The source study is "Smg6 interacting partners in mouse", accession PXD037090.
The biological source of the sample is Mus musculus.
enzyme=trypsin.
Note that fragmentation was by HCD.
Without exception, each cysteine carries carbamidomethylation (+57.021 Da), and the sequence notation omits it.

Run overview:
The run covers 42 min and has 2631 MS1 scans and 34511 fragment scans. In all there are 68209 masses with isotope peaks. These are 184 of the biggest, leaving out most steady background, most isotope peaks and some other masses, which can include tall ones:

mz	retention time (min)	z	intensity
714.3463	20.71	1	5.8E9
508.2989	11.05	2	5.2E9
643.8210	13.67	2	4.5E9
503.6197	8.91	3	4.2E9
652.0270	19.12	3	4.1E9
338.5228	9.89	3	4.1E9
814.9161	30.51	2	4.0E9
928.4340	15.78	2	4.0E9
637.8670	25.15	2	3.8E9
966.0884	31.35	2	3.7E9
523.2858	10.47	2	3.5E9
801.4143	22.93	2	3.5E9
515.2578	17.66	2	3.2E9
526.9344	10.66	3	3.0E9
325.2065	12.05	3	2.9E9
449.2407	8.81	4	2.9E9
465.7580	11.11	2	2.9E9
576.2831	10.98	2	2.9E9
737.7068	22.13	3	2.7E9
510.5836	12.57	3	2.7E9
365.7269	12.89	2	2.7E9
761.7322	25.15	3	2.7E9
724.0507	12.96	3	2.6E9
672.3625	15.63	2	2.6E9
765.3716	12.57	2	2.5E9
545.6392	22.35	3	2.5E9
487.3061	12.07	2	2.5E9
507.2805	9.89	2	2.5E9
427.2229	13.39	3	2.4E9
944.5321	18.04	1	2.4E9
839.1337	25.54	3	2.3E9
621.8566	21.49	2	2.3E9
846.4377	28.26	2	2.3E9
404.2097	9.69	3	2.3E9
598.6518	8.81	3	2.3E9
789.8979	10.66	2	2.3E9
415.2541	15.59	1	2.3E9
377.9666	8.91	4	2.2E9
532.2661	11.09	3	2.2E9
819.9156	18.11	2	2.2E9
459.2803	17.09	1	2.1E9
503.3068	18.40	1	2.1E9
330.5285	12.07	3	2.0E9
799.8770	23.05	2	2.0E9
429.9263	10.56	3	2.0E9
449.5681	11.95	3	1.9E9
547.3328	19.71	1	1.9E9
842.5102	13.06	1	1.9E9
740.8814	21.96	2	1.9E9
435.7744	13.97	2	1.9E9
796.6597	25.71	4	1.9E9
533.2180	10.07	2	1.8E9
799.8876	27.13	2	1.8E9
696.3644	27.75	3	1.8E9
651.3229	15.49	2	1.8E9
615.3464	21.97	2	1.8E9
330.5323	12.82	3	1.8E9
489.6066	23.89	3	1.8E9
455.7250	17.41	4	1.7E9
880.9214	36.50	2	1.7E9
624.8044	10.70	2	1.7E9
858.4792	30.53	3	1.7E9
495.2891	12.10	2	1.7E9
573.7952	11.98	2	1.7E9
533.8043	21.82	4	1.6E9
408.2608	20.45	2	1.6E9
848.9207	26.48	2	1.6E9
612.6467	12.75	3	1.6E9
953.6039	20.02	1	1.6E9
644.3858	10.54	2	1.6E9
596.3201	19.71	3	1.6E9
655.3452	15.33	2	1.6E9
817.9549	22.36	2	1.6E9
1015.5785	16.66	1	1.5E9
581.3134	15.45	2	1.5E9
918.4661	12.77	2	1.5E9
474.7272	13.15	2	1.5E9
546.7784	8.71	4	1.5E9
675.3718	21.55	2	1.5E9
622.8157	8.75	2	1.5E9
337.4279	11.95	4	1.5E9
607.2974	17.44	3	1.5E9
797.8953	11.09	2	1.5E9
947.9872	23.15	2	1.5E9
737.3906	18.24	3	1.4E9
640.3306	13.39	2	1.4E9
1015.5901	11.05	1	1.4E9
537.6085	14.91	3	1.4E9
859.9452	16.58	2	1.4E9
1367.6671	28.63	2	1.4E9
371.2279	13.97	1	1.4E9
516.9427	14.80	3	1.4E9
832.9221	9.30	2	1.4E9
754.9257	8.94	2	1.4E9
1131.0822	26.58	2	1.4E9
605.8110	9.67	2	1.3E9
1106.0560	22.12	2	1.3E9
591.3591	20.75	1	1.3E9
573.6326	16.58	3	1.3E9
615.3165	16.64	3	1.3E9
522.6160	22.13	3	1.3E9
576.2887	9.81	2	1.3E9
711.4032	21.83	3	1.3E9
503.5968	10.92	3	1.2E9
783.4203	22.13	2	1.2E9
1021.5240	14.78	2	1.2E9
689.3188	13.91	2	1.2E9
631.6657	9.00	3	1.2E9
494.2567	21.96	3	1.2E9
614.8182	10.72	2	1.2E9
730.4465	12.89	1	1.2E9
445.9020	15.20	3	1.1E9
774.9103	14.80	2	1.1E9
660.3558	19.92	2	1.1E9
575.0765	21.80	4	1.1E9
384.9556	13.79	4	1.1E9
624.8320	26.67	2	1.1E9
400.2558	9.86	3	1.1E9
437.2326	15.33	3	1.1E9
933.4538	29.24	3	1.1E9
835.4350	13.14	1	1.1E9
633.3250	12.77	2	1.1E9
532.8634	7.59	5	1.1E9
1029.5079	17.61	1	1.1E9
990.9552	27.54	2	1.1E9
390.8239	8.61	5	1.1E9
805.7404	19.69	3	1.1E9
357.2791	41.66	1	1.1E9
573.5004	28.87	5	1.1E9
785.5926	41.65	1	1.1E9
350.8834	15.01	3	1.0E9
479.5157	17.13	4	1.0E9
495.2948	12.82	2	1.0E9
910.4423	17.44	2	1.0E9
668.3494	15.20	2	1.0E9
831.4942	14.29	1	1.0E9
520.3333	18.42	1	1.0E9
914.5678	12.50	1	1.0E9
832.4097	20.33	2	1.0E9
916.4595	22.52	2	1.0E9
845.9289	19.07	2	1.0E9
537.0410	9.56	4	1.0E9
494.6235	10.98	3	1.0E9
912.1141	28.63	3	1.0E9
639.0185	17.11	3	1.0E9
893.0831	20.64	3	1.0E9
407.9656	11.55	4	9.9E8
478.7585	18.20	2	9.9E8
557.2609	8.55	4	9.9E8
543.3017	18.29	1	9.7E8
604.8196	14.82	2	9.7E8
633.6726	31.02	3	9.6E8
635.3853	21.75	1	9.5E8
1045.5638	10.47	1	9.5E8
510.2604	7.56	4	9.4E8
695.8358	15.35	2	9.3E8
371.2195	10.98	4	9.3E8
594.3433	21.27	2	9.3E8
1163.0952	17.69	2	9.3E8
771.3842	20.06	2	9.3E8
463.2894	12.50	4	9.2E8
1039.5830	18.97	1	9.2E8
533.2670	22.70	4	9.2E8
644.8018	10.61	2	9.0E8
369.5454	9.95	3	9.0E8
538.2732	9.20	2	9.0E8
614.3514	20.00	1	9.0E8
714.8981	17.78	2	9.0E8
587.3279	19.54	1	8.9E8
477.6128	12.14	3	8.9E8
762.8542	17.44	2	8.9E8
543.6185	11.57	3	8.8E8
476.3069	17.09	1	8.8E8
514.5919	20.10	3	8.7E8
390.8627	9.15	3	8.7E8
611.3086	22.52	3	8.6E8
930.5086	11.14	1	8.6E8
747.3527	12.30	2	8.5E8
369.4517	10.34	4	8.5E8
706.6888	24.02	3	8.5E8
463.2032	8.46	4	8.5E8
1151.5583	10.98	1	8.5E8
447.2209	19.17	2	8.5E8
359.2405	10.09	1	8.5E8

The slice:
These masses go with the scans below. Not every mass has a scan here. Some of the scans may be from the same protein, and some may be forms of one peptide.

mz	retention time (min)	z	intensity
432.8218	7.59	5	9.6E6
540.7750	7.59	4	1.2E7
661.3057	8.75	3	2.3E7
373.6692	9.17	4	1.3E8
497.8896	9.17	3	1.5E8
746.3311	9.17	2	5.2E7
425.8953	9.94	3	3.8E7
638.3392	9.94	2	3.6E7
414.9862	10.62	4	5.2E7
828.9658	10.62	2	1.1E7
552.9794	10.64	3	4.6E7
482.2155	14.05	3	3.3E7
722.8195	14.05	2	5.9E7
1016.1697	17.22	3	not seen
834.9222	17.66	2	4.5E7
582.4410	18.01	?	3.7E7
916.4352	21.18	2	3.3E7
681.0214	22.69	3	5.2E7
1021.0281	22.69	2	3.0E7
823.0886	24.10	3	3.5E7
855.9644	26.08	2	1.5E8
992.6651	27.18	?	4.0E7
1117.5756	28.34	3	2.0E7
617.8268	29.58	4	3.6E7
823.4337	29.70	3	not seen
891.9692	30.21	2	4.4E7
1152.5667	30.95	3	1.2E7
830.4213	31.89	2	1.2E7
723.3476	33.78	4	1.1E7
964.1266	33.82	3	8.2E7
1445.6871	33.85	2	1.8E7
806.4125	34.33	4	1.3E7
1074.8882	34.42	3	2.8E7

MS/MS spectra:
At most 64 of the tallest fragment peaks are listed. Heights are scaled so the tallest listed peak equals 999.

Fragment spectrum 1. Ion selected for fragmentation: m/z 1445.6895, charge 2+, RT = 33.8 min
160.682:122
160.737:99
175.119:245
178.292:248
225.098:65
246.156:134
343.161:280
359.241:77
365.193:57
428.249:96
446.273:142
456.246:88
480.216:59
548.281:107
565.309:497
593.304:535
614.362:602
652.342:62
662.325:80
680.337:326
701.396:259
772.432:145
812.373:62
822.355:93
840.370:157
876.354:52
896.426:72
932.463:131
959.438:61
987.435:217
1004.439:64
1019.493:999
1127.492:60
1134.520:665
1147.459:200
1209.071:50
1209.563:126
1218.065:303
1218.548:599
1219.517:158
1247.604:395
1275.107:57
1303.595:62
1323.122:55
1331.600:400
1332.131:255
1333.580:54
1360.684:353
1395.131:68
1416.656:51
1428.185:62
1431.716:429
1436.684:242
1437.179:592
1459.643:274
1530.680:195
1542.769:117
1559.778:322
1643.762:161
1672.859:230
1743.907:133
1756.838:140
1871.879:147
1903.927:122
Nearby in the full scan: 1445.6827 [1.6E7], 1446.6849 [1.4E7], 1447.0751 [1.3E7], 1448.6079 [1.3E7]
What each peak is: 175.119 (y1) | 246.156 (y2) | 359.241 (y3) | 446.273 (y4) | 614.362 (y6) | 701.396 (y7) | 772.432 (y8) | 932.463 (y9) | 1019.493 (y10) | 1134.520 (y11) | 1247.604 (y12) | 1360.684 (y13) | 1431.716 (y14) | 1559.778 (y15) | 1672.859 (y16) | 1743.907 (y17) | 1903.927 (y18) | 1218.065 (y22^2) | 343.161 (b3) | 456.246 (b4) | 593.304 (b5) | 680.337 (b6) | 840.370 (b7) | 987.435 (b8) | 1147.459 (b9) | 1331.600 (b11) | 1459.643 (b12) | 1530.680 (b13) | 1643.762 (b14) | 1756.838 (b15) | 1871.879 (b16) | 1323.122 (b24^2) | 1542.769 (y15-17) | 1209.071 (y22-18^2) | 1209.563 (y22-17^2) | 662.325 (b6-18) | 822.355 (b7-18) | 428.249 (a4) | 565.309 (a5) | 652.342 (a6) | 812.373 (a7) | 959.438 (a8) | 1303.595 (a11) | 1436.684 (parent-18^2) | 1437.179 (parent-17^2) | 225.098 (internal HS) | 365.193 (internal NLH) | 480.216 (internal DNLH)
Possible sequences:
* LDNLHSCFCALQALIDSCASPASLAR [99%]
From: Aspartyl aminopeptidase (Dnpep, Q9Z2W0)

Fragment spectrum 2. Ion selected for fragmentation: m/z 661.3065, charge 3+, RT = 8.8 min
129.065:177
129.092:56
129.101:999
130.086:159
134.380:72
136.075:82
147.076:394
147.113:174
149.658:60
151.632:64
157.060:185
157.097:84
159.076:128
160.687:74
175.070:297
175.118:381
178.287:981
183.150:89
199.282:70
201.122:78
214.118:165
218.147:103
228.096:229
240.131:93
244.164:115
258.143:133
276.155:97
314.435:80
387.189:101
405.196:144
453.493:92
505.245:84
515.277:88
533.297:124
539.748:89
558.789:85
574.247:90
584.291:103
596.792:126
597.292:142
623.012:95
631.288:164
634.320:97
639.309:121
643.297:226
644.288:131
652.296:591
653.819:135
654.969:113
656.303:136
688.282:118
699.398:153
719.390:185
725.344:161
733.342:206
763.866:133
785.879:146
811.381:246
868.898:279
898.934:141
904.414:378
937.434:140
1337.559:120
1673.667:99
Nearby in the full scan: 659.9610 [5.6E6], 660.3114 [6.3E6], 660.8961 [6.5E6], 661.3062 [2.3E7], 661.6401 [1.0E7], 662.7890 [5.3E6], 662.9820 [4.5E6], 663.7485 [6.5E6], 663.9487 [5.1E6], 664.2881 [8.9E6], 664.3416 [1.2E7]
What each peak is: 147.113 (y1) | 276.155 (y2) | 405.196 (y3) | 533.297 (y4) | 719.390 (y6) | 733.342 (y12^2) | 811.381 (y14^2) | 868.898 (y15^2) | 904.414 (y16^2) | 175.070 (b2) | 129.101 (y1-18) | 130.086 (y1-17) | 258.143 (y2-18) | 387.189 (y3-18) | 515.277 (y4-18) | 157.060 (b2-18) | 228.096 (b3-18) | 147.076 (a2)
Possible sequences:
* SSAN(+0.98)GVKMENDESVKEEK [90%]
From: Myelin expression factor 2 (Myef2, Q8C854)

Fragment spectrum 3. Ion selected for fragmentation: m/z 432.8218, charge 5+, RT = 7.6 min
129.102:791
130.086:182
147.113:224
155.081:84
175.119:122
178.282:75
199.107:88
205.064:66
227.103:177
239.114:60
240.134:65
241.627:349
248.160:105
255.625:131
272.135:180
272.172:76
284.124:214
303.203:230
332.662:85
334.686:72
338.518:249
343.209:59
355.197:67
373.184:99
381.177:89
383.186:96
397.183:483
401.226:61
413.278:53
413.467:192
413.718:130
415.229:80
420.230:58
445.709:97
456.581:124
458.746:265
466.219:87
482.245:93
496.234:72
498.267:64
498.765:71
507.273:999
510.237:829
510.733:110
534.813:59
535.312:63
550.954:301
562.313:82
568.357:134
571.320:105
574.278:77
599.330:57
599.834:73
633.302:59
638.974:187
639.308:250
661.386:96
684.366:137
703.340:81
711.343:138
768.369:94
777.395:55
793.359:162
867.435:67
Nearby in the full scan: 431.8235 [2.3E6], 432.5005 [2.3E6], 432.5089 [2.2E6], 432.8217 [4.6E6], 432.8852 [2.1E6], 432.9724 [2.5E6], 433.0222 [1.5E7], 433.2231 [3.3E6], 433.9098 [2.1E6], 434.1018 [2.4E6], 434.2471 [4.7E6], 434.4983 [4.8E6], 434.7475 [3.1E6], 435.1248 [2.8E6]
What each peak is: 147.113 (y1) | 303.203 (y3) | 458.746 (y9^2) | 507.273 (y10^2) | 338.518 (y10^3) | 571.320 (y11^2) | 684.366 (y13^2) | 456.581 (y13^3) | 777.395 (y15^2) | 550.954 (y16^3) | 272.135 (b2) | 373.184 (b3) | 510.237 (b4) | 255.625 (b4^2) | 332.662 (b6^2) | 793.359 (b7) | 397.183 (b7^2) | 445.709 (b8^2) | 574.278 (b10^2) | 383.186 (b10^3) | 638.974 (b18^3) | 129.102 (y1-18) | 130.086 (y1-17) | 498.267 (y10-18^2) | 498.765 (y10-17^2) | 562.313 (y11-18^2) | 482.245 (a4) | 155.081 (internal PG) | 199.107 (internal EP-28) | 227.103 (internal EP) | 239.114 (internal TH) | 284.124 (internal PGE) | 355.197 (internal PEK) | 381.177 (internal PGEP) | 639.308 (b18^3+i)
Possible sequences:
* RDTHPGEPEKPPRSSAN(+0.98)GVK [95%]
From: Myelin expression factor 2 (Myef2, Q8C854)

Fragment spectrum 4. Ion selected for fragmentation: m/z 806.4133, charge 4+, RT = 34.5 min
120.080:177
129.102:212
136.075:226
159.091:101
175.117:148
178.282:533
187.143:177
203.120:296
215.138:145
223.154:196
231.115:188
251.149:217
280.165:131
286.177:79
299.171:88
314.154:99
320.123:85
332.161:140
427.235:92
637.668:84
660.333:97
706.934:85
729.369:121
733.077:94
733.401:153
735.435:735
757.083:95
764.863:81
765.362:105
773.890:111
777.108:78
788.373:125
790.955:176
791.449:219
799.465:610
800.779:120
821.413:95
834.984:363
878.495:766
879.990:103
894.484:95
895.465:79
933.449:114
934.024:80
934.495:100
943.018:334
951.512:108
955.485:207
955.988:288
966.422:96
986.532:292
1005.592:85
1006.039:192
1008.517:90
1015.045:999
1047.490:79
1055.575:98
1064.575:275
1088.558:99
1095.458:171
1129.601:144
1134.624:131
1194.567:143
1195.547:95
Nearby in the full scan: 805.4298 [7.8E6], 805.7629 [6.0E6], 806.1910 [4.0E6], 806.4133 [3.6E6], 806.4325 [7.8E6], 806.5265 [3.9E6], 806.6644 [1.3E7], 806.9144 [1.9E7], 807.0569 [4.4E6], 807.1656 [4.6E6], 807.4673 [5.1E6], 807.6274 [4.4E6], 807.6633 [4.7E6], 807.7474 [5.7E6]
What each peak is: 175.117 (y1) | 706.934 (y12^2) | 735.435 (y13^2) | 799.465 (y14^2) | 834.984 (y15^2) | 878.495 (y16^2) | 943.018 (y17^2) | 986.532 (y18^2) | 1015.045 (y19^2) | 1064.575 (y20^2) | 231.115 (b2) | 332.161 (b3) | 966.422 (b8) | 1095.458 (b9) | 790.955 (y14-17^2) | 934.024 (y17-18^2) | 1006.039 (y19-18^2) | 1055.575 (y20-18^2) | 314.154 (b3-18) | 427.235 (b4-18) | 203.120 (a2) | 187.143 (internal TL-28) | 215.138 (internal TL) | 136.075 (Imm-Y)
Possible sequences:
* MVTLYDNEEVGSESAQGAQSLLTELILRR [90%]
From: Aspartyl aminopeptidase (Dnpep, Q9Z2W0)

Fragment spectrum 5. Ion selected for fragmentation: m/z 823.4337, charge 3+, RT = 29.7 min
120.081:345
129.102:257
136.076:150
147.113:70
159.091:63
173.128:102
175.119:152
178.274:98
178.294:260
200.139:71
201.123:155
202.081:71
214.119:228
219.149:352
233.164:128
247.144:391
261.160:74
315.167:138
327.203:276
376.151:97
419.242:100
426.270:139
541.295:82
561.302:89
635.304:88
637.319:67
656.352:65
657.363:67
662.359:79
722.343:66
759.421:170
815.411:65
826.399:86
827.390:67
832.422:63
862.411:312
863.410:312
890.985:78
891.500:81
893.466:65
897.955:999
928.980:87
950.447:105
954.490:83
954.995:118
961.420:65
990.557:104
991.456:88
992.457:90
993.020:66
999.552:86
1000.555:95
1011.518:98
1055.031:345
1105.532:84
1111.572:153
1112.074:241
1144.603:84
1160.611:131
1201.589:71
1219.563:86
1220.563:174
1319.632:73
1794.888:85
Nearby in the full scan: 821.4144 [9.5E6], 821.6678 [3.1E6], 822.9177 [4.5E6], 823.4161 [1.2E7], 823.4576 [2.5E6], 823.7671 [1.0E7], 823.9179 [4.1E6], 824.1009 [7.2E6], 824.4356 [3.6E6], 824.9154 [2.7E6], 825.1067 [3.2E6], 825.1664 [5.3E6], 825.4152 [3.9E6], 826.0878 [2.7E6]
What each peak is: 175.119 (y1) | 419.242 (y3) | 662.359 (y5) | 1160.611 (y9) | 1794.888 (y14) | 897.955 (y14^2) | 954.490 (y15^2) | 1011.518 (y16^2) | 1055.031 (y17^2) | 1111.572 (y18^2) | 247.144 (b2) | 561.302 (b5) | 657.363 (b6-17) | 219.149 (a2) | 315.167 (internal ISN) | 376.151 (internal PYD) | 120.081 (Imm-F) | 136.076 (Imm-Y) | 159.091 (Imm-W) | 954.995 (y15^2+i) | 1112.074 (y18^2+i)
Possible sequences:
* VFISNIPYDMKWQAIKDLMR [90%]
From: Myelin expression factor 2 (Myef2, Q8C854)

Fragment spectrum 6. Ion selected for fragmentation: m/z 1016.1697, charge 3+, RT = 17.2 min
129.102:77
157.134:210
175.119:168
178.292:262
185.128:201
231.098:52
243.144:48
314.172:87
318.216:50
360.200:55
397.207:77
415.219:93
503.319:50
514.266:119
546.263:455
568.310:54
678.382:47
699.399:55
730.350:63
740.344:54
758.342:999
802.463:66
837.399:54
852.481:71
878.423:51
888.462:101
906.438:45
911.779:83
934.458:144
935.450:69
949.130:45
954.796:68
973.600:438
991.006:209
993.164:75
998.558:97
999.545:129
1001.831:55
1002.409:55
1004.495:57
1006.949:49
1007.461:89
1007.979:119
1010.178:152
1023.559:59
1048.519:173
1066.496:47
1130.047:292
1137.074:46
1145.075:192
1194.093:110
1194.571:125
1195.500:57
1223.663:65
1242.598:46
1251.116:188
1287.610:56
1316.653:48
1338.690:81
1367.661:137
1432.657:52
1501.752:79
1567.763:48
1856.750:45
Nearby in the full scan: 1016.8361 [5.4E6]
What each peak is: 175.119 (y1) | 360.200 (y3) | 758.342 (y7) | 1002.409 (y9) | 1567.763 (y14) | 934.458 (y17^2) | 991.006 (y18^2) | 1048.519 (y19^2) | 1130.047 (y20^2) | 1194.093 (y21^2) | 1316.653 (y23^2) | 911.779 (y24^3) | 954.796 (y25^3) | 185.128 (b2) | 314.172 (b3) | 415.219 (b4) | 546.263 (b5) | 1066.496 (b9) | 1145.075 (b20^2) | 1251.116 (b22^2) | 740.344 (y7-18) | 397.207 (b4-18) | 1242.598 (b22-17^2) | 157.134 (a2) | 1010.178 (parent-18^3) | 231.098 (internal ET) | 243.144 (internal NK)
Possible sequences:
* ALETMNKYDLSGRPLNIKEDPDGENAR [99%]
From: Myelin expression factor 2 (Myef2, Q8C854)

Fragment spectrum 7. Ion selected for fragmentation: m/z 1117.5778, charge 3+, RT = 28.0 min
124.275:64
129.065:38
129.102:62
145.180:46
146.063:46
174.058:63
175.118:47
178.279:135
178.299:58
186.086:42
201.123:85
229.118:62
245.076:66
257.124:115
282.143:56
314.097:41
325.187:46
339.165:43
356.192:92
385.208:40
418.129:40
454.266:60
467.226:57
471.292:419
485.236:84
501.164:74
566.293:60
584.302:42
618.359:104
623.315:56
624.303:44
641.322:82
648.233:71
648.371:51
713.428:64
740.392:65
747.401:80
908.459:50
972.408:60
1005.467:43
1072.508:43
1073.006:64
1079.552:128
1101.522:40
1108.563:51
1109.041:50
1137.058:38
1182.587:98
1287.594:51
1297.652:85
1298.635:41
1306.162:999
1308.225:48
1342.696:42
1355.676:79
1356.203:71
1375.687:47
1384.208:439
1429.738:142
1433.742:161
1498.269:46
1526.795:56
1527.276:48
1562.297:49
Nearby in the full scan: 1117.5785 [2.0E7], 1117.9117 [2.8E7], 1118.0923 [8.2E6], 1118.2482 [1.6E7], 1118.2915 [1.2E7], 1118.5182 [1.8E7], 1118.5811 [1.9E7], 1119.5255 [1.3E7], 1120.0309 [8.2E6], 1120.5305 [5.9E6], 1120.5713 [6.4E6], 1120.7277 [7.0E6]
What each peak is: 175.118 (y1) | 713.428 (y7) | 1342.696 (y13) | 1429.738 (y14) | 1079.552 (y20^2) | 1137.058 (y21^2) | 1306.162 (y24^2) | 1384.208 (y26^2) | 1433.742 (y27^2) | 229.118 (b2) | 485.236 (b5) | 584.302 (b6) | 641.322 (b7) | 740.392 (b8) | 1297.652 (y24-17^2) | 1375.687 (y26-17^2) | 282.143 (b3-18) | 339.165 (b4-18) | 467.226 (b5-18) | 566.293 (b6-18) | 623.315 (b7-18) | 624.303 (b7-17) | 201.123 (a2) | 129.065 (internal AG) | 186.086 (internal GQ) | 257.124 (internal AGQ) | 356.192 (internal VAGQ)
Possible sequences:
* EVAGQVGVPLQDLMVRNDSPCGTTIGPILASR [90%]
From: Aspartyl aminopeptidase (Dnpep, Q9Z2W0)

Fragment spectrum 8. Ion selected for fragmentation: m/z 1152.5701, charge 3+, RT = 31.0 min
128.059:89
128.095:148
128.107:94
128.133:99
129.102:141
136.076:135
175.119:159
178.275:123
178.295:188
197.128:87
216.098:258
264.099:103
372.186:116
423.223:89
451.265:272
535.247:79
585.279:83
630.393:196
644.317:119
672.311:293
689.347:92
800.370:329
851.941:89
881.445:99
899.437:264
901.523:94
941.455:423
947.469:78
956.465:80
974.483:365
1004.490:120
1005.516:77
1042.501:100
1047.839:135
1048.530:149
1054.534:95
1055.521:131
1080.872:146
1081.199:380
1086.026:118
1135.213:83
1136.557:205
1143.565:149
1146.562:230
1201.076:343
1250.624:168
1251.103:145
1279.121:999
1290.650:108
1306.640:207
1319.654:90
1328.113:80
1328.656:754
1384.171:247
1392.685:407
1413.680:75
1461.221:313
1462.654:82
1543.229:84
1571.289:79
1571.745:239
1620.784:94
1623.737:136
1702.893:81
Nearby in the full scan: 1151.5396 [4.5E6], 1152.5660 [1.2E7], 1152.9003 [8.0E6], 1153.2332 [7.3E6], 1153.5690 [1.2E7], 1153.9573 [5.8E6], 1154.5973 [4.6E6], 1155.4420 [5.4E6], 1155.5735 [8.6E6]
What each peak is: 175.119 (y1) | 630.393 (y6) | 901.523 (y8) | 451.265 (y8^2) | 947.469 (y16^2) | 1004.490 (y18^2) | 1086.026 (y19^2) | 1136.557 (y20^2) | 1201.076 (y21^2) | 1250.624 (y22^2) | 1279.121 (y23^2) | 1328.656 (y24^2) | 1392.685 (y25^2) | 1461.221 (y26^2) | 1571.289 (y28^2) | 1047.839 (y28^3) | 1620.784 (y29^2) | 216.098 (b2) | 372.186 (b4) | 535.247 (b5) | 672.311 (b6) | 800.370 (b7) | 899.437 (b8) | 956.465 (b9) | 1055.521 (b10) | 1319.654 (y24-18^2) | 1384.171 (y25-17^2) | 644.317 (a6) | 1146.562 (parent-18^3) | 136.076 (Imm-Y)
Possible sequences:
* SQVGYHQVGVETYGGGIWSTWFDRDLTLAGR [99%]
From: Aspartyl aminopeptidase (Dnpep, Q9Z2W0)

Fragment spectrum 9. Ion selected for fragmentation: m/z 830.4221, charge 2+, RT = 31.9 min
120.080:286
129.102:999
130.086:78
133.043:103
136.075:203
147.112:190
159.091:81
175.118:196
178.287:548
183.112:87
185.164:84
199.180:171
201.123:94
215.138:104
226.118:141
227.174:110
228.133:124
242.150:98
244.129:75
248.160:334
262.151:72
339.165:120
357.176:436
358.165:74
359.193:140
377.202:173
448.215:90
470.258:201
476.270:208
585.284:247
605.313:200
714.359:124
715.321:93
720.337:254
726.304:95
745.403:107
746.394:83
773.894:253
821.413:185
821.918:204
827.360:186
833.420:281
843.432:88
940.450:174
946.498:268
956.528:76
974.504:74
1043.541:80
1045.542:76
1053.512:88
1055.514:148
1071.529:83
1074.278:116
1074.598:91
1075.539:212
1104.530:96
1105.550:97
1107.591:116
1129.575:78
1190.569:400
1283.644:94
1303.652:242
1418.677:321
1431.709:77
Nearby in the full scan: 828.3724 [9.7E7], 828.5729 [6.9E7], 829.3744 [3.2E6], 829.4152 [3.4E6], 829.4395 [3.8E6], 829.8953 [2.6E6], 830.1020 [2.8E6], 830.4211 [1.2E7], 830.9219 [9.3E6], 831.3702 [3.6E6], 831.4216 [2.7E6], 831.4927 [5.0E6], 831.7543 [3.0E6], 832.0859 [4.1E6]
What each peak is: 147.112 (y1) | 248.160 (y2) | 377.202 (y3) | 476.270 (y4) | 605.313 (y5) | 720.337 (y6) | 833.420 (y7) | 946.498 (y8) | 1075.539 (y9) | 1190.569 (y10) | 1303.652 (y11) | 1418.677 (y12) | 773.894 (y13^2) | 242.150 (b2) | 357.176 (b3) | 470.258 (b4) | 585.284 (b5) | 1055.514 (b9) | 1283.644 (b11) | 129.102 (y1-18) | 130.086 (y1-17) | 359.193 (y3-18) | 339.165 (b3-18) | 821.413 (parent-18^2) | 821.918 (parent-17^2) | 199.180 (internal LL-28) | 227.174 (internal LL) | 244.129 (internal KD)
Possible sequences:
* (+42.01)-AKDLDELLDEVETK [99%]
From: Cilia- and flagella-associated protein 418 (Cfap418, Q3UJP5)

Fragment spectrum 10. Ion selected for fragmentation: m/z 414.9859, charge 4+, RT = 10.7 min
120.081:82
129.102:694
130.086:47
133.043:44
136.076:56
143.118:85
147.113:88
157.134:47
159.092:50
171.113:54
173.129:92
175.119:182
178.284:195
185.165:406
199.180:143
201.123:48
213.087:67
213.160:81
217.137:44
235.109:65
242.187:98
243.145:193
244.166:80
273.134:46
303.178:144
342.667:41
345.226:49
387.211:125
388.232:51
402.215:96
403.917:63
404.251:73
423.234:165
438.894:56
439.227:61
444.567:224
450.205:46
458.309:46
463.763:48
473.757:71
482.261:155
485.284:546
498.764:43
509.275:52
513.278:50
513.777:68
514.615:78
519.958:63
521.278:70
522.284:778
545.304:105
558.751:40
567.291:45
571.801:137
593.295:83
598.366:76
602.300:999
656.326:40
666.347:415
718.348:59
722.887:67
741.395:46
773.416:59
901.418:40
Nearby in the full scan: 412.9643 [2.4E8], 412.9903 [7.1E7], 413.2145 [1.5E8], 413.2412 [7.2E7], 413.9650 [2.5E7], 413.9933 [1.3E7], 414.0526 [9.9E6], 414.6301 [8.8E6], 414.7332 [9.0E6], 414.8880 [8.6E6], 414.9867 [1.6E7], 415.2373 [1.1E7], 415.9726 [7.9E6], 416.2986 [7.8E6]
What each peak is: 175.119 (y1) | 303.178 (y2) | 545.304 (y4) | 423.234 (y7^2) | 473.757 (y8^2) | 522.284 (y9^2) | 602.300 (y10^2) | 666.347 (y11^2) | 444.567 (y11^3) | 722.887 (y12^2) | 482.261 (y12^3) | 519.958 (y13^3) | 213.160 (b2) | 741.395 (y6-17) | 513.278 (y9-18^2) | 593.295 (y10-18^2) | 185.165 (a2) | 242.187 (internal IK) | 402.215 (internal IKC) | 133.043 (Imm-C(cam))
Possible sequences:
* VIIKCPTSGRLEQR [99%]
From: Aspartyl aminopeptidase (Dnpep, Q9Z2W0)

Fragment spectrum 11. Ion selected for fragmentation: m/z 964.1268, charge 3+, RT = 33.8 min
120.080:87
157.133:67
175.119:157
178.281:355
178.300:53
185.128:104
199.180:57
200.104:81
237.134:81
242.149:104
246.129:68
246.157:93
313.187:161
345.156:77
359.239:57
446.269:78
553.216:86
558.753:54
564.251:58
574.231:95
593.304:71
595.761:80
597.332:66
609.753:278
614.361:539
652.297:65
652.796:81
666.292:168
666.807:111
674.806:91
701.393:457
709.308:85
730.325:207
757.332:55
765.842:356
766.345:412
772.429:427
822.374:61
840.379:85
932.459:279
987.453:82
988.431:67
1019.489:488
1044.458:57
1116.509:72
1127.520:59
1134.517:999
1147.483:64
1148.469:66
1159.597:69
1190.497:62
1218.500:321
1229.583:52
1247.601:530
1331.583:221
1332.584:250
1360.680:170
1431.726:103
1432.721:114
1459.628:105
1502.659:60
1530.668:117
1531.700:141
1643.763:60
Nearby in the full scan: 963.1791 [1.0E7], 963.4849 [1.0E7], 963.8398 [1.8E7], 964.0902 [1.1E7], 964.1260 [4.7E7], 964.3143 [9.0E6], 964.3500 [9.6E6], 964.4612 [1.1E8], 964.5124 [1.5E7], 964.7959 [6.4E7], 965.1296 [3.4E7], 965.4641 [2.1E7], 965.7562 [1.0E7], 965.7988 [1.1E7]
Same neutral mass as scan 1, at another charge and at about the same time. Recurring here: scan 1's y7, y8, y9, y10, y11, y12, y13 and y14.
What each peak is: 175.119 (y1) | 246.157 (y2) | 359.239 (y3) | 446.269 (y4) | 614.361 (y6) | 701.393 (y7) | 772.429 (y8) | 932.459 (y9) | 1019.489 (y10) | 1134.517 (y11) | 1247.601 (y12) | 1360.680 (y13) | 1431.726 (y14) | 593.304 (b5) | 574.231 (b9^2) | 1218.500 (b10) | 609.753 (b10^2) | 1331.583 (b11) | 666.292 (b11^2) | 1459.628 (b12) | 730.325 (b12^2) | 1530.668 (b13) | 765.842 (b13^2) | 1643.763 (b14) | 822.374 (b14^2) | 597.332 (y6-17) | 1116.509 (y11-18) | 558.753 (y11-18^2) | 1229.583 (y12-18) | 757.332 (b13-17^2) | 1190.497 (a10) | 157.133 (internal AL-28) | 185.128 (internal AL) | 200.104 (internal QA) | 242.149 (internal LQ) | 313.187 (internal ALQ) | 345.156 (internal CAL) | 120.080 (Imm-F) | 766.345 (b13^2+i) | 1332.584 (b11+i) | 1432.721 (y14+i)
Possible sequences:
* LDNLHSCFCALQALIDSCASPASLAR [99%]
From: Aspartyl aminopeptidase (Dnpep, Q9Z2W0)

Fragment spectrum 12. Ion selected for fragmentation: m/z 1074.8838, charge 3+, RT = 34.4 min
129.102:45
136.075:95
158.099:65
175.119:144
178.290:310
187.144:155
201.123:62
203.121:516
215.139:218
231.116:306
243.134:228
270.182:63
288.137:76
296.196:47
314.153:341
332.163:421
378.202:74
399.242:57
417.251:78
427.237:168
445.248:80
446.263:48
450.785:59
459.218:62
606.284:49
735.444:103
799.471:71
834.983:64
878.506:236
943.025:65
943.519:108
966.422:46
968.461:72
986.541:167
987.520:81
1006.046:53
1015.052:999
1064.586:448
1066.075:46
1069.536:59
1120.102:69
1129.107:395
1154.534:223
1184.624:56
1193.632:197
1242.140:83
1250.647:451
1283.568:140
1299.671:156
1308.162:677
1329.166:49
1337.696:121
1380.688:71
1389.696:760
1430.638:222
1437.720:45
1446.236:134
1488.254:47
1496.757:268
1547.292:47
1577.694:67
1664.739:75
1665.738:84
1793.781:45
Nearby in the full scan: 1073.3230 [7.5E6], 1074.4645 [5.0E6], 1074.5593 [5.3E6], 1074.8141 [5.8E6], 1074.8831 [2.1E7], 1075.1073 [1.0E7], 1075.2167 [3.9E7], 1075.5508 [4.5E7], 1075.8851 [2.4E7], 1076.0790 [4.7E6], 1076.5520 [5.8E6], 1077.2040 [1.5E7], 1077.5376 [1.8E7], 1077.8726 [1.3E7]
Same neutral mass as scan 4, at another charge and at about the same time. Recurring here: that scan's y13^2, y14^2, y15^2, y16^2, y17^2, y18^2, y19^2 and y20^2.
What each peak is: 175.119 (y1) | 450.785 (y7^2) | 735.444 (y13^2) | 799.471 (y14^2) | 834.983 (y15^2) | 878.506 (y16^2) | 943.025 (y17^2) | 986.541 (y18^2) | 1015.052 (y19^2) | 1064.586 (y20^2) | 1129.107 (y21^2) | 1193.632 (y22^2) | 1250.647 (y23^2) | 1308.162 (y24^2) | 1389.696 (y25^2) | 1446.236 (y26^2) | 1496.757 (y27^2) | 231.116 (b2) | 332.163 (b3) | 445.248 (b4) | 966.422 (b8) | 1006.046 (y19-18^2) | 1120.102 (y21-18^2) | 1184.624 (y22-18^2) | 1242.140 (y23-17^2) | 1380.688 (y25-18^2) | 1437.720 (y26-17^2) | 1488.254 (y27-17^2) | 314.153 (b3-18) | 427.237 (b4-18) | 203.121 (a2) | 417.251 (a4) | 187.144 (internal TL-28) | 201.123 (internal VT) | 215.139 (internal TL) | 378.202 (internal TLY) | 136.075 (Imm-Y) | 943.519 (y17^2+i)
Possible sequences:
* MVTLYDNEEVGSESAQGAQSLLTELILRR [99%]
From: Aspartyl aminopeptidase (Dnpep, Q9Z2W0)
Likely also present: IEIESFFEGEDFSETLTR (2+, m/z 1075.00): 243.134 (b2) | 968.461 (y8) | 1154.534 (y10) | 1283.568 (y11) | 1430.638 (y12) | 1664.739 (y14) | 1793.781 (y15)

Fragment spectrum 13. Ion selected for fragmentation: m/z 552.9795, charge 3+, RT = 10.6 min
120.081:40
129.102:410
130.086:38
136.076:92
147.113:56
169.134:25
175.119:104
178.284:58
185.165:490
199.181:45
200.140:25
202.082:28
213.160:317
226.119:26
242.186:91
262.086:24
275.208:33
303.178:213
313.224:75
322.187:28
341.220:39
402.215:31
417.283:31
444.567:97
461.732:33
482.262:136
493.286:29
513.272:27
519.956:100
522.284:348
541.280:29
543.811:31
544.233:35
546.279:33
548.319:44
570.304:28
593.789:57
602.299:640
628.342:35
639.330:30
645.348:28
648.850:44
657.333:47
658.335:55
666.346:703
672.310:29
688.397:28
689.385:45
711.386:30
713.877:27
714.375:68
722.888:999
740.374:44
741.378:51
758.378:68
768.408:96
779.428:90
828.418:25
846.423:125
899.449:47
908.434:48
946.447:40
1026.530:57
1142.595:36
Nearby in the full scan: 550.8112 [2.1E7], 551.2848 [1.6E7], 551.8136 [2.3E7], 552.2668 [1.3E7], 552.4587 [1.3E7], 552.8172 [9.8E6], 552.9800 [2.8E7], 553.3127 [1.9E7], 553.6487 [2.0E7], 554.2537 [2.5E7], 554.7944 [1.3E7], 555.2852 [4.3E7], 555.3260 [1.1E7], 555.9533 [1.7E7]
The same neutral mass as scan 10, at another charge and at about the same time. Shared peaks include scan 10's y2, y9^2, y10^2, y11^2, y11^3, y12^2, y12^3 and y13^3.
What each peak is: 175.119 (y1) | 303.178 (y2) | 522.284 (y9^2) | 602.299 (y10^2) | 666.346 (y11^2) | 444.567 (y11^3) | 722.888 (y12^2) | 482.262 (y12^3) | 779.428 (y13^2) | 519.956 (y13^3) | 213.160 (b2) | 1026.530 (y9-17) | 593.789 (y10-17^2) | 713.877 (y12-18^2) | 714.375 (y12-17^2) | 185.165 (a2) | 242.186 (internal IK) | 402.215 (internal IKC)
Possible sequences:
* VIIKCPTSGRLEQR [99%]
From: Aspartyl aminopeptidase (Dnpep, Q9Z2W0)

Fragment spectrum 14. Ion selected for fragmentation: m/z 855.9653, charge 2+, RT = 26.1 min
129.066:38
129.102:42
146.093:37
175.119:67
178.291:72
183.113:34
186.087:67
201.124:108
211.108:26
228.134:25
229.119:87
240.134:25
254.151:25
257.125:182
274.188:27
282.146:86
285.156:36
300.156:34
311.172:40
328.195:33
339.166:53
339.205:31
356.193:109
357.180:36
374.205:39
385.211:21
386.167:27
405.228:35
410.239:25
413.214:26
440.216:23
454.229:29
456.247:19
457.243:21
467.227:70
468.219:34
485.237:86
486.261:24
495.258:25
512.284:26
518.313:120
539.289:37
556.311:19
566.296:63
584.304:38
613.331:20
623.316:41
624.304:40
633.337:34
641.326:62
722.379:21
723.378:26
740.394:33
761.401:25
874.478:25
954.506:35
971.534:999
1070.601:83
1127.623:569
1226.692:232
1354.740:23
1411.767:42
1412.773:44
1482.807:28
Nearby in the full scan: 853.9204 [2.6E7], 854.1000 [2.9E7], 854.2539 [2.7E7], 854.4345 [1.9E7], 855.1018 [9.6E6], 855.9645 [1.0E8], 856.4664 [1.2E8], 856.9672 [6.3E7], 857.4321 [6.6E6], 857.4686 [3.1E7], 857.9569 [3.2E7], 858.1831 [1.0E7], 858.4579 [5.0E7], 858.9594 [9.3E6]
Compared with scan 7, the neutral mass is about 1639.80 Da lighter. Shared peaks include that scan's b2, b5, b6, b7, b8 and y1.
What each peak is: 175.119 (y1) | 274.188 (y2) | 405.228 (y3) | 518.313 (y4) | 633.337 (y5) | 761.401 (y6) | 874.478 (y7) | 971.534 (y8) | 1070.601 (y9) | 1127.623 (y10) | 1226.692 (y11) | 1354.740 (y12) | 1411.767 (y13) | 1482.807 (y14) | 229.119 (b2) | 300.156 (b3) | 357.180 (b4) | 485.237 (b5) | 584.304 (b6) | 641.326 (b7) | 740.394 (b8) | 954.506 (y8-17) | 211.108 (b2-18) | 282.146 (b3-18) | 339.166 (b4-18) | 467.227 (b5-18) | 566.296 (b6-18) | 623.316 (b7-18) | 624.304 (b7-17) | 722.379 (b8-18) | 201.124 (a2) | 457.243 (a5) | 556.311 (a6) | 613.331 (a7) | 129.066 (internal AG) | 186.087 (internal GQ) | 228.134 (internal QV) | 254.151 (internal GVP) | 257.125 (internal AGQ) | 285.156 (internal GQV) | 339.205 (internal PLQ) | 356.193 (internal VAGQ) | 454.229 (internal PLQD) | 1412.773 (y13+i)
Possible sequences:
* EVAGQVGVPLQDLMVR [99%]
From: Aspartyl aminopeptidase (Dnpep, Q9Z2W0)

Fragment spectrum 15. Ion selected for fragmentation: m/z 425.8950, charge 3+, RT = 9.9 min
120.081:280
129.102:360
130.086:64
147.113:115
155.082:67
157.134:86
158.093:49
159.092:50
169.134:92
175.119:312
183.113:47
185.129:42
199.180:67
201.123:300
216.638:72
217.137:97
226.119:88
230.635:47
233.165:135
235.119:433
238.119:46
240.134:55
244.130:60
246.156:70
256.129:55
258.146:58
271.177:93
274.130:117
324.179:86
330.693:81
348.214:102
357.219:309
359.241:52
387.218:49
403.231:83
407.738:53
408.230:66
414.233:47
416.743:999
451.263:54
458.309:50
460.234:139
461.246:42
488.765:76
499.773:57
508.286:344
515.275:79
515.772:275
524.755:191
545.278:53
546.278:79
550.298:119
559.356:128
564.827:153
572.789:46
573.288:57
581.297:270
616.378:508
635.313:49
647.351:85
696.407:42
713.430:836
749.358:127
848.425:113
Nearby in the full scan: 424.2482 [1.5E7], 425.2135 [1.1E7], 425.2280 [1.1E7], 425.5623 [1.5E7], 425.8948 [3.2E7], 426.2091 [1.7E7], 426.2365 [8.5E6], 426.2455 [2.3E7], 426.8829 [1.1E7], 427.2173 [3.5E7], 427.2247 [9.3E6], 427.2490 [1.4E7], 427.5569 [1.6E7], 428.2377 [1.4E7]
What each peak is: 147.113 (y1) | 461.246 (y3) | 635.313 (y5) | 749.358 (y6) | 848.425 (y7) | 488.765 (y8^2) | 546.278 (y9^2) | 185.129 (b2) | 129.102 (y1-18) | 130.086 (y1-17) | 258.146 (y2-17) | 572.789 (y10-18^2) | 573.288 (y10-17^2) | 157.134 (a2) | 159.092 (Imm-W)
Possible sequences:
* LADKVNSSWQK [90%]
From: Pyridoxal phosphate homeostasis protein (Plpbp, Q9Z2Y8)

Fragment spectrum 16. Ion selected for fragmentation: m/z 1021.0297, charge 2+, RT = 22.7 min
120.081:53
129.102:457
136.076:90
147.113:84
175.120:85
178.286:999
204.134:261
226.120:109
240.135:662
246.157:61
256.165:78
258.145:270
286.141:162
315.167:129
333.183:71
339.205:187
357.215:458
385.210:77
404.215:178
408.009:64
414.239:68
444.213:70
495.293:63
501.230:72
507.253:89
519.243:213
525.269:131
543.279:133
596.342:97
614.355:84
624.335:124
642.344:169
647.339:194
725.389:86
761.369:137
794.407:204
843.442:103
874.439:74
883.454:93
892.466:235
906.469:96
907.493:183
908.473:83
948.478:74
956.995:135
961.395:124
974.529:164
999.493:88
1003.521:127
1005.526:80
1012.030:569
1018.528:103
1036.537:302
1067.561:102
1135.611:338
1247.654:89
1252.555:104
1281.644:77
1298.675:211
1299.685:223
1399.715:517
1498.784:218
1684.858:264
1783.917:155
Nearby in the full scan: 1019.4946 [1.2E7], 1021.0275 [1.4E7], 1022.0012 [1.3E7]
What each peak is: 147.113 (y1) | 204.134 (y2) | 333.183 (y3) | 404.215 (y4) | 519.243 (y5) | 647.339 (y6) | 794.407 (y7) | 907.493 (y8) | 1036.537 (y9) | 1135.611 (y10) | 1298.675 (y11) | 1399.715 (y12) | 1498.784 (y13) | 1684.858 (y15) | 1783.917 (y16) | 892.466 (y16^2) | 258.145 (b2) | 357.215 (b3) | 414.239 (b4) | 543.279 (b5) | 642.344 (b6) | 906.469 (b8) | 1005.526 (b9) | 1247.654 (b11) | 624.335 (b11^2) | 129.102 (y1-18) | 315.167 (y3-18) | 501.230 (y5-18) | 1018.528 (y9-18) | 1281.644 (y11-17) | 883.454 (y16-18^2) | 240.135 (b2-18) | 339.205 (b3-18) | 525.269 (b5-18) | 725.389 (b7-18) | 614.355 (a6) | 1012.030 (parent-18^2) | 286.141 (internal VGE) | 385.210 (internal VGEV) | 444.213 (internal KDAE) | 120.081 (Imm-F) | 136.076 (Imm-Y) | 1299.685 (y11+i)
Possible sequences:
* EKVGEVTYVELFKDAEGK [99%]
From: Myelin expression factor 2 (Myef2, Q8C854)

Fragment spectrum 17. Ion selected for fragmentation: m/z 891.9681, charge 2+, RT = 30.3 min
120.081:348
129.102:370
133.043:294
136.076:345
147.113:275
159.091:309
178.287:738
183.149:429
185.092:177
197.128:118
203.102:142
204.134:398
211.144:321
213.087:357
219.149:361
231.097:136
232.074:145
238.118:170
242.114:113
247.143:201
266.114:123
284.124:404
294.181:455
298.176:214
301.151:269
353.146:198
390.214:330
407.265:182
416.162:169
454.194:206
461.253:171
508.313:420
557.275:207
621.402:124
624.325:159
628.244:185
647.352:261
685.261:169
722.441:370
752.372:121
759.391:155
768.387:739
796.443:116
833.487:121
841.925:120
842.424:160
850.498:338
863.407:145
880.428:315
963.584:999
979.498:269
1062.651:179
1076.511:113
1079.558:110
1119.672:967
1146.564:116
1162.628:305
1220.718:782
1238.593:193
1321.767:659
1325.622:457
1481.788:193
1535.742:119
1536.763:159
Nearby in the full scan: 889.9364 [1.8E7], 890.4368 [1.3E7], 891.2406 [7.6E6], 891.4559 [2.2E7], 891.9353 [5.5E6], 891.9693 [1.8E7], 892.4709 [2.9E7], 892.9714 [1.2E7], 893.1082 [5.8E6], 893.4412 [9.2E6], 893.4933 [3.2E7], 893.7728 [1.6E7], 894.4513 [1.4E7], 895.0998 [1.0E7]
What each peak is: 147.113 (y1) | 294.181 (y2) | 407.265 (y3) | 508.313 (y4) | 621.402 (y5) | 722.441 (y6) | 850.498 (y7) | 963.584 (y8) | 1062.651 (y9) | 1119.672 (y10) | 1220.718 (y11) | 1321.767 (y12) | 1481.788 (y13) | 231.097 (b2) | 129.102 (y1-18) | 213.087 (b2-18) | 284.124 (b3-18) | 203.102 (a2) | 232.074 (internal AC) | 120.081 (Imm-F) | 133.043 (Imm-C(cam))
Possible sequences:
* ETACTTGVLQTLTLFK [99%]
From: Aspartyl aminopeptidase (Dnpep, Q9Z2W0)
Likely also present: VFPLSCVVQQYAWGK (2+, m/z 891.46): 204.134 (y2) | 247.143 (b2) | 390.214 (y3) | 461.253 (y4) | 752.372 (y6) | 880.428 (y7) | 979.498 (y8) | 1238.593 (y10) | 1325.622 (y11)

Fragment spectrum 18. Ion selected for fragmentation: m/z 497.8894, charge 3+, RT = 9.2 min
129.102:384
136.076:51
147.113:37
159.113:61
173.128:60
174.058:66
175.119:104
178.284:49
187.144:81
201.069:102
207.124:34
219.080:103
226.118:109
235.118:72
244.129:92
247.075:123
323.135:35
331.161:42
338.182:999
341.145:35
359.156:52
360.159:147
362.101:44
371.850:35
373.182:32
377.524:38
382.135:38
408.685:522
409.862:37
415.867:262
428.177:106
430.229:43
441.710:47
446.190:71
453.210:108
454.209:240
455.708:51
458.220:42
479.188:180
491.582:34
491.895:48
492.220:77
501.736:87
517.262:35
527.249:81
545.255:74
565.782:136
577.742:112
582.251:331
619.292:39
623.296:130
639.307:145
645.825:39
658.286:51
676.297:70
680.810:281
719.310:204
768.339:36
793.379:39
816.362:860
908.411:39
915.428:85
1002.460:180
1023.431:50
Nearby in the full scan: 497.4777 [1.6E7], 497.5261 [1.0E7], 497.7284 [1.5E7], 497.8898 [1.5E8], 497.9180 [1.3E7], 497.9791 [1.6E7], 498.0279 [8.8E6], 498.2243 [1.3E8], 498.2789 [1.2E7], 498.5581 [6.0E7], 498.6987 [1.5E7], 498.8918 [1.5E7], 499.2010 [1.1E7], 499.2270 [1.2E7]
What each peak is: 175.119 (y1) | 338.182 (y2) | 453.210 (y3) | 582.251 (y4) | 719.310 (y5) | 360.159 (y5^2) | 816.362 (y6) | 408.685 (y6^2) | 915.428 (y7) | 458.220 (y7^2) | 1002.460 (y8) | 501.736 (y8^2) | 565.782 (y9^2) | 377.524 (y9^3) | 623.296 (y10^2) | 415.867 (y10^3) | 680.810 (y11^2) | 454.209 (y11^3) | 247.075 (b2) | 362.101 (b3) | 676.297 (b6) | 455.708 (b8^2) | 577.742 (b10^2) | 658.286 (b6-18) | 219.080 (a2) | 207.124 (internal PH-28) | 235.118 (internal PH) | 244.129 (internal DK) | 331.161 (internal DKS) | 359.156 (internal DDK) | 382.135 (internal HED) | 430.229 (internal DKSV) | 446.190 (internal DDKS) | 479.188 (internal PHED) | 136.076 (Imm-Y)
Possible sequences:
* MDDKSVPHEDYR [99%]
From: Myelin expression factor 2 (Myef2, Q8C854)

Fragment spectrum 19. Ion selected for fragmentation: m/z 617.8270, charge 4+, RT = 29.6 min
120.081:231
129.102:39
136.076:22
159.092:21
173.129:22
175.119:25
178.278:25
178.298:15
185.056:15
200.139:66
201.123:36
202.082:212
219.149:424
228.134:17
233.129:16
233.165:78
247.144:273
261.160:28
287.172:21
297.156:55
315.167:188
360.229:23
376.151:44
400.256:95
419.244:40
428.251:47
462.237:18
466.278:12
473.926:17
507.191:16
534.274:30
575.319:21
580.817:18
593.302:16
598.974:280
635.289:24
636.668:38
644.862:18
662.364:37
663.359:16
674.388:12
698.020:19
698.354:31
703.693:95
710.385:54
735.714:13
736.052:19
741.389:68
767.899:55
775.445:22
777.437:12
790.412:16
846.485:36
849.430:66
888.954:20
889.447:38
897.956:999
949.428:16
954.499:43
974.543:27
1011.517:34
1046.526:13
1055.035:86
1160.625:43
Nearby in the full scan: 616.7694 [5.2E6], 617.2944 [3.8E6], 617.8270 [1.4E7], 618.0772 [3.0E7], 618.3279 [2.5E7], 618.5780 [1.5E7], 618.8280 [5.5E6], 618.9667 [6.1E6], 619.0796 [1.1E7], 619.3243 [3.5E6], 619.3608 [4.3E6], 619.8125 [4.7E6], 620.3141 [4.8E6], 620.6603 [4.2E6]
The same neutral mass as scan 5, at another charge and at about the same time. Recurring here: that scan's y1, y3, y5, y9, y14^2, y15^2, y16^2 and y17^2.
What each peak is: 175.119 (y1) | 419.244 (y3) | 534.274 (y4) | 662.364 (y5) | 775.445 (y6) | 846.485 (y7) | 974.543 (y8) | 1160.625 (y9) | 580.817 (y9^2) | 644.862 (y10^2) | 710.385 (y11^2) | 473.926 (y11^3) | 767.899 (y12^2) | 849.430 (y13^2) | 897.956 (y14^2) | 598.974 (y14^3) | 954.499 (y15^2) | 636.668 (y15^3) | 1011.517 (y16^2) | 1055.035 (y17^2) | 703.693 (y17^3) | 741.389 (y18^3) | 790.412 (y19^3) | 247.144 (b2) | 360.229 (b3) | 674.388 (b6) | 888.954 (y14-18^2) | 889.447 (y14-17^2) | 1046.526 (y17-17^2) | 219.149 (a2) | 173.129 (internal IS-28) | 200.139 (internal NI-28) | 201.123 (internal IS) | 202.082 (internal SN) | 228.134 (internal NI) | 233.165 (internal FI-28) | 261.160 (internal FI) | 297.156 (internal ISN-18) | 315.167 (internal ISN) | 376.151 (internal PYD) | 428.251 (internal ISNI) | 462.237 (internal FISN) | 507.191 (internal PYDM) | 635.289 (internal PYDMK) | 120.081 (Imm-F) | 136.076 (Imm-Y) | 159.092 (Imm-W)
Possible sequences:
* VFISNIPYDMKWQAIKDLMR [99%]
From: Myelin expression factor 2 (Myef2, Q8C854)

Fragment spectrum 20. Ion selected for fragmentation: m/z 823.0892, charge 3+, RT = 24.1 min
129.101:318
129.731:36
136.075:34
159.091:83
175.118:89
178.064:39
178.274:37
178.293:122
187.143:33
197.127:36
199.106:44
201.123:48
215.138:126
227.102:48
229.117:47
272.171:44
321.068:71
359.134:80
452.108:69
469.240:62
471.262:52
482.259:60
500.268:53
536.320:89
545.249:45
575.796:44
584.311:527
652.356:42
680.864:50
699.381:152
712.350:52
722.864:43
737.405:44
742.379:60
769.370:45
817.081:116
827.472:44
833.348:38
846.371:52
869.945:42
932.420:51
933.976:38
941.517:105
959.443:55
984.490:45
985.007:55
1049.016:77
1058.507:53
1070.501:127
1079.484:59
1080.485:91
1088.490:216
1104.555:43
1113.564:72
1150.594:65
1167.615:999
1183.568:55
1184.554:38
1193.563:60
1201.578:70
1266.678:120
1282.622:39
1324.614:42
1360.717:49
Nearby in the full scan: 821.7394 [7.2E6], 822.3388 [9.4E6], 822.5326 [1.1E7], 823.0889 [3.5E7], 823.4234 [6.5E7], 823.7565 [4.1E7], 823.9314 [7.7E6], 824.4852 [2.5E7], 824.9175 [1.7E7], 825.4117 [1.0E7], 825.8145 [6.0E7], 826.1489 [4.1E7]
What each peak is: 175.118 (y1) | 536.320 (y4) | 699.381 (y5) | 827.472 (y6) | 941.517 (y7) | 471.262 (y7^2) | 1167.615 (y9) | 584.311 (y9^2) | 1266.678 (y10) | 933.976 (y15^2) | 984.490 (y16^2) | 1049.016 (y17^2) | 742.379 (y18^3) | 500.268 (b4) | 1088.490 (b9) | 1201.578 (b10) | 1150.594 (y9-17) | 575.796 (y9-17^2) | 1104.555 (y18-17^2) | 482.259 (b4-18) | 712.350 (b6-18) | 769.370 (b7-18) | 1183.568 (b10-18) | 1184.554 (b10-17) | 1282.622 (b11-18) | 215.138 (a2) | 817.081 (parent-18^3) | 197.127 (internal VP) | 199.106 (internal PE-28) | 201.123 (internal DI-28) | 227.102 (internal PE) | 229.117 (internal DI) | 359.134 (internal GWD) | 469.240 (internal PENK) | 136.075 (Imm-Y) | 159.091 (Imm-W)
Possible sequences:
* ELKETEGWDIVPENKYFLTR [99%]
From: Aspartyl aminopeptidase (Dnpep, Q9Z2W0)

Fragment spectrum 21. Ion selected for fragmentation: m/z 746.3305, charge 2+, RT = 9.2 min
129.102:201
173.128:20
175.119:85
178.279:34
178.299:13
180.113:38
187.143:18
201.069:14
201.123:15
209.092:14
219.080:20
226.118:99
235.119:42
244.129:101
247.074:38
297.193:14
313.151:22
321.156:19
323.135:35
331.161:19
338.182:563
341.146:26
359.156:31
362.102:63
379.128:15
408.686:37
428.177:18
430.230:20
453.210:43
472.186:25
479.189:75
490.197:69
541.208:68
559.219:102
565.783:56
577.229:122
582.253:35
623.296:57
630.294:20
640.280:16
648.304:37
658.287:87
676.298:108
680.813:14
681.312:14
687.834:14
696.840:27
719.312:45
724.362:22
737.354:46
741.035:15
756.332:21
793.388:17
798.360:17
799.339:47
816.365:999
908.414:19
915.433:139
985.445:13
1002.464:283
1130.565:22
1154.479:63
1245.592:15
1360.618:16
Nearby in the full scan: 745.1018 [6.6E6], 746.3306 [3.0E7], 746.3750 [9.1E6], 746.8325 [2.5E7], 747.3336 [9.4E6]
The same neutral mass as scan 18, at another charge and at about the same time. Shared peaks include scan 18's y5, y6, y6^2, y7, y8, y9^2, y10^2 and y11^2.
What each peak is: 175.119 (y1) | 338.182 (y2) | 453.210 (y3) | 582.253 (y4) | 719.312 (y5) | 816.365 (y6) | 408.686 (y6^2) | 915.433 (y7) | 1002.464 (y8) | 1130.565 (y9) | 565.783 (y9^2) | 1245.592 (y10) | 623.296 (y10^2) | 1360.618 (y11) | 680.813 (y11^2) | 247.074 (b2) | 362.102 (b3) | 490.197 (b4) | 577.229 (b5) | 676.298 (b6) | 1154.479 (b10) | 321.156 (y2-17) | 798.360 (y6-18) | 799.339 (y6-17) | 985.445 (y8-17) | 472.186 (b4-18) | 559.219 (b5-18) | 658.287 (b6-18) | 219.080 (a2) | 648.304 (a6) | 235.119 (internal PH) | 244.129 (internal DK) | 313.151 (internal DKS-18) | 331.161 (internal DKS) | 359.156 (internal DDK) | 430.230 (internal DKSV) | 479.189 (internal PHED) | 681.312 (y11^2+i)
Possible sequences:
* MDDKSVPHEDYR [99%]
From: Myelin expression factor 2 (Myef2, Q8C854)

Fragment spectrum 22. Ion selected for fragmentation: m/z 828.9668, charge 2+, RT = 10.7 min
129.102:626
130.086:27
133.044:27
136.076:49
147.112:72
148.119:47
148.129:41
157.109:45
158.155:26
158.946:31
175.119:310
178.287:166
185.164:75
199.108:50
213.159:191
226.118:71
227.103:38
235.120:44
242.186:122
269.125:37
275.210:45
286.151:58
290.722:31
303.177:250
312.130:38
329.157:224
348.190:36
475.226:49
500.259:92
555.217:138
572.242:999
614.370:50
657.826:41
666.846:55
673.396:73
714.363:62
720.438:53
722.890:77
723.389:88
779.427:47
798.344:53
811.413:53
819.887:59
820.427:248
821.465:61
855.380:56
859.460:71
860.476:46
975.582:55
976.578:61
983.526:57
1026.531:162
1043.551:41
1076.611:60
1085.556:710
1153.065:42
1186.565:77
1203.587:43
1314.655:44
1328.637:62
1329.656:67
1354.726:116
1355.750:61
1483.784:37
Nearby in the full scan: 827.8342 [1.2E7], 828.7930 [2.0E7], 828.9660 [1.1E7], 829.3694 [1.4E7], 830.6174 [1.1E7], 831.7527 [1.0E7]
Same neutral mass as scan 13, at another charge and at about the same time. Recurring here: that scan's b2, y1, y2, y12^2 and y13^2.
What each peak is: 175.119 (y1) | 303.177 (y2) | 1043.551 (y9) | 1203.587 (y10) | 722.890 (y12^2) | 779.427 (y13^2) | 213.159 (b2) | 614.370 (b5) | 157.109 (y1-18) | 286.151 (y2-17) | 1026.531 (y9-17) | 1186.565 (y10-17) | 1314.655 (y11-17) | 657.826 (y11-17^2) | 185.164 (a2) | 133.044 (Imm-C(cam)) | 723.389 (y12^2+i)
Possible sequences:
* VIIKCPTSGRLEQR [90%]
From: Aspartyl aminopeptidase (Dnpep, Q9Z2W0)

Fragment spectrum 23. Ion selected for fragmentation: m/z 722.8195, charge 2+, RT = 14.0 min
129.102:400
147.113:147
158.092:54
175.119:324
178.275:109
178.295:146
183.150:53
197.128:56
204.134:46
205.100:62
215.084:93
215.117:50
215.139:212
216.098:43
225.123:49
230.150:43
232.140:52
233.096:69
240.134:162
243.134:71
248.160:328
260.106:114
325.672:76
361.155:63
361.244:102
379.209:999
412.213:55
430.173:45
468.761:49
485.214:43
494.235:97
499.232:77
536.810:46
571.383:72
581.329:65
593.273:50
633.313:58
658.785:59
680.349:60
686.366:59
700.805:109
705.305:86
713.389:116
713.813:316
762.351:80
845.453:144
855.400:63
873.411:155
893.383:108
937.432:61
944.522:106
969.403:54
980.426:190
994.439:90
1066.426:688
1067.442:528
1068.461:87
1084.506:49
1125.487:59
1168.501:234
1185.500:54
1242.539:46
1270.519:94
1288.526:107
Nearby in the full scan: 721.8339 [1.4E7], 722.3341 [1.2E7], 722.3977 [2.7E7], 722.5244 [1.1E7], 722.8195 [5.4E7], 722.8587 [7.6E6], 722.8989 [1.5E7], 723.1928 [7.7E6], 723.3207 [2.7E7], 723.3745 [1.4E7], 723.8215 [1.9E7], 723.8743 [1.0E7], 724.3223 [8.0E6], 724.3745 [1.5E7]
What each peak is: 175.119 (y1) | 232.140 (y2) | 379.209 (y3) | 494.235 (y4) | 499.232 (y8^2) | 593.273 (y10^2) | 658.785 (y11^2) | 260.106 (b3) | 361.155 (b4) | 1066.426 (b10) | 1270.519 (b12) | 158.092 (y1-17) | 215.117 (y2-17) | 633.313 (y5-17) | 762.351 (y6-17) | 893.383 (y7-17) | 980.426 (y8-17) | 1168.501 (y10-17) | 430.173 (b5-18) | 713.813 (parent-18^2) | 205.100 (internal MT-28) | 215.084 (internal MT-18) | 233.096 (internal MT)
Possible sequences:
* GAMTSSMERDFGR [99%]
From: Myelin expression factor 2 (Myef2, Q8C854)

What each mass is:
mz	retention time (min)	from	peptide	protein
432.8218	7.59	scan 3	RDTHPGEPEKPPRSSAN(+0.98)GVK	Myef2
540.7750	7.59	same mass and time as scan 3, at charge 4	RDTHPGEPEKPPRSSAN(+0.98)GVK	Myef2
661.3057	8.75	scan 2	SSAN(+0.98)GVKMENDESVKEEK	Myef2
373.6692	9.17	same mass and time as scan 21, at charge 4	MDDKSVPHEDYR	Myef2
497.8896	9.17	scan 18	MDDKSVPHEDYR	Myef2
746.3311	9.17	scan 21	MDDKSVPHEDYR	Myef2
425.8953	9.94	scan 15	LADKVNSSWQK	Plpbp
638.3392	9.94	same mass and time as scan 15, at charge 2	LADKVNSSWQK	Plpbp
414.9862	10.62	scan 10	VIIKCPTSGRLEQR	Dnpep
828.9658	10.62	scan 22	VIIKCPTSGRLEQR	Dnpep
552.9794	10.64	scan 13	VIIKCPTSGRLEQR	Dnpep
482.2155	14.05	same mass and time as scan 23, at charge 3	GAMTSSMERDFGR	Myef2
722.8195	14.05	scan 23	GAMTSSMERDFGR	Myef2
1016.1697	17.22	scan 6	ALETMNKYDLSGRPLNIKEDPDGENAR	Myef2
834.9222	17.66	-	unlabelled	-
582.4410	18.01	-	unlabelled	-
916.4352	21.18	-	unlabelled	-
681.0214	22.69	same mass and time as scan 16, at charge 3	EKVGEVTYVELFKDAEGK	Myef2
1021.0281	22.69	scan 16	EKVGEVTYVELFKDAEGK	Myef2
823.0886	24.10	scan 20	ELKETEGWDIVPENKYFLTR	Dnpep
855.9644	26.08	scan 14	EVAGQVGVPLQDLMVR	Dnpep
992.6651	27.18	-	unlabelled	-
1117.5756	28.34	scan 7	EVAGQVGVPLQDLMVRNDSPCGTTIGPILASR	Dnpep
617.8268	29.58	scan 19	VFISNIPYDMKWQAIKDLMR	Myef2
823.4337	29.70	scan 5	VFISNIPYDMKWQAIKDLMR	Myef2
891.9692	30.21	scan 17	ETACTTGVLQTLTLFK	Dnpep
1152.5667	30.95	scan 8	SQVGYHQVGVETYGGGIWSTWFDRDLTLAGR	Dnpep
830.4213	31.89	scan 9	(+42.01)-AKDLDELLDEVETK	Cfap418
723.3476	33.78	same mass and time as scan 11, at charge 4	LDNLHSCFCALQALIDSCASPASLAR	Dnpep
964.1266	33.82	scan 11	LDNLHSCFCALQALIDSCASPASLAR	Dnpep
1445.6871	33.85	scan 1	LDNLHSCFCALQALIDSCASPASLAR	Dnpep
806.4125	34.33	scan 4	MVTLYDNEEVGSESAQGAQSLLTELILRR	Dnpep
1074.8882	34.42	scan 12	MVTLYDNEEVGSESAQGAQSLLTELILRR	Dnpep

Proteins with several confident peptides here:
- Scans 1, 4, 7, 8, 10, 11, 12, 13, 14, 17, 20 and 22: 8 peptides of Aspartyl aminopeptidase (Dnpep, Q9Z2W0). These scans cover residues 47-66, 107-151, 261-286, 292-320, 391-422 and 442-457 of its 473 residues.
- Scans 2, 3, 5, 6, 16, 18, 19, 21 and 23: 7 peptides of Myelin expression factor 2 (Myef2, Q8C854). These scans cover residues 25-55, 93-130, 148-174, 298-309 and 398-410 of its 591 residues.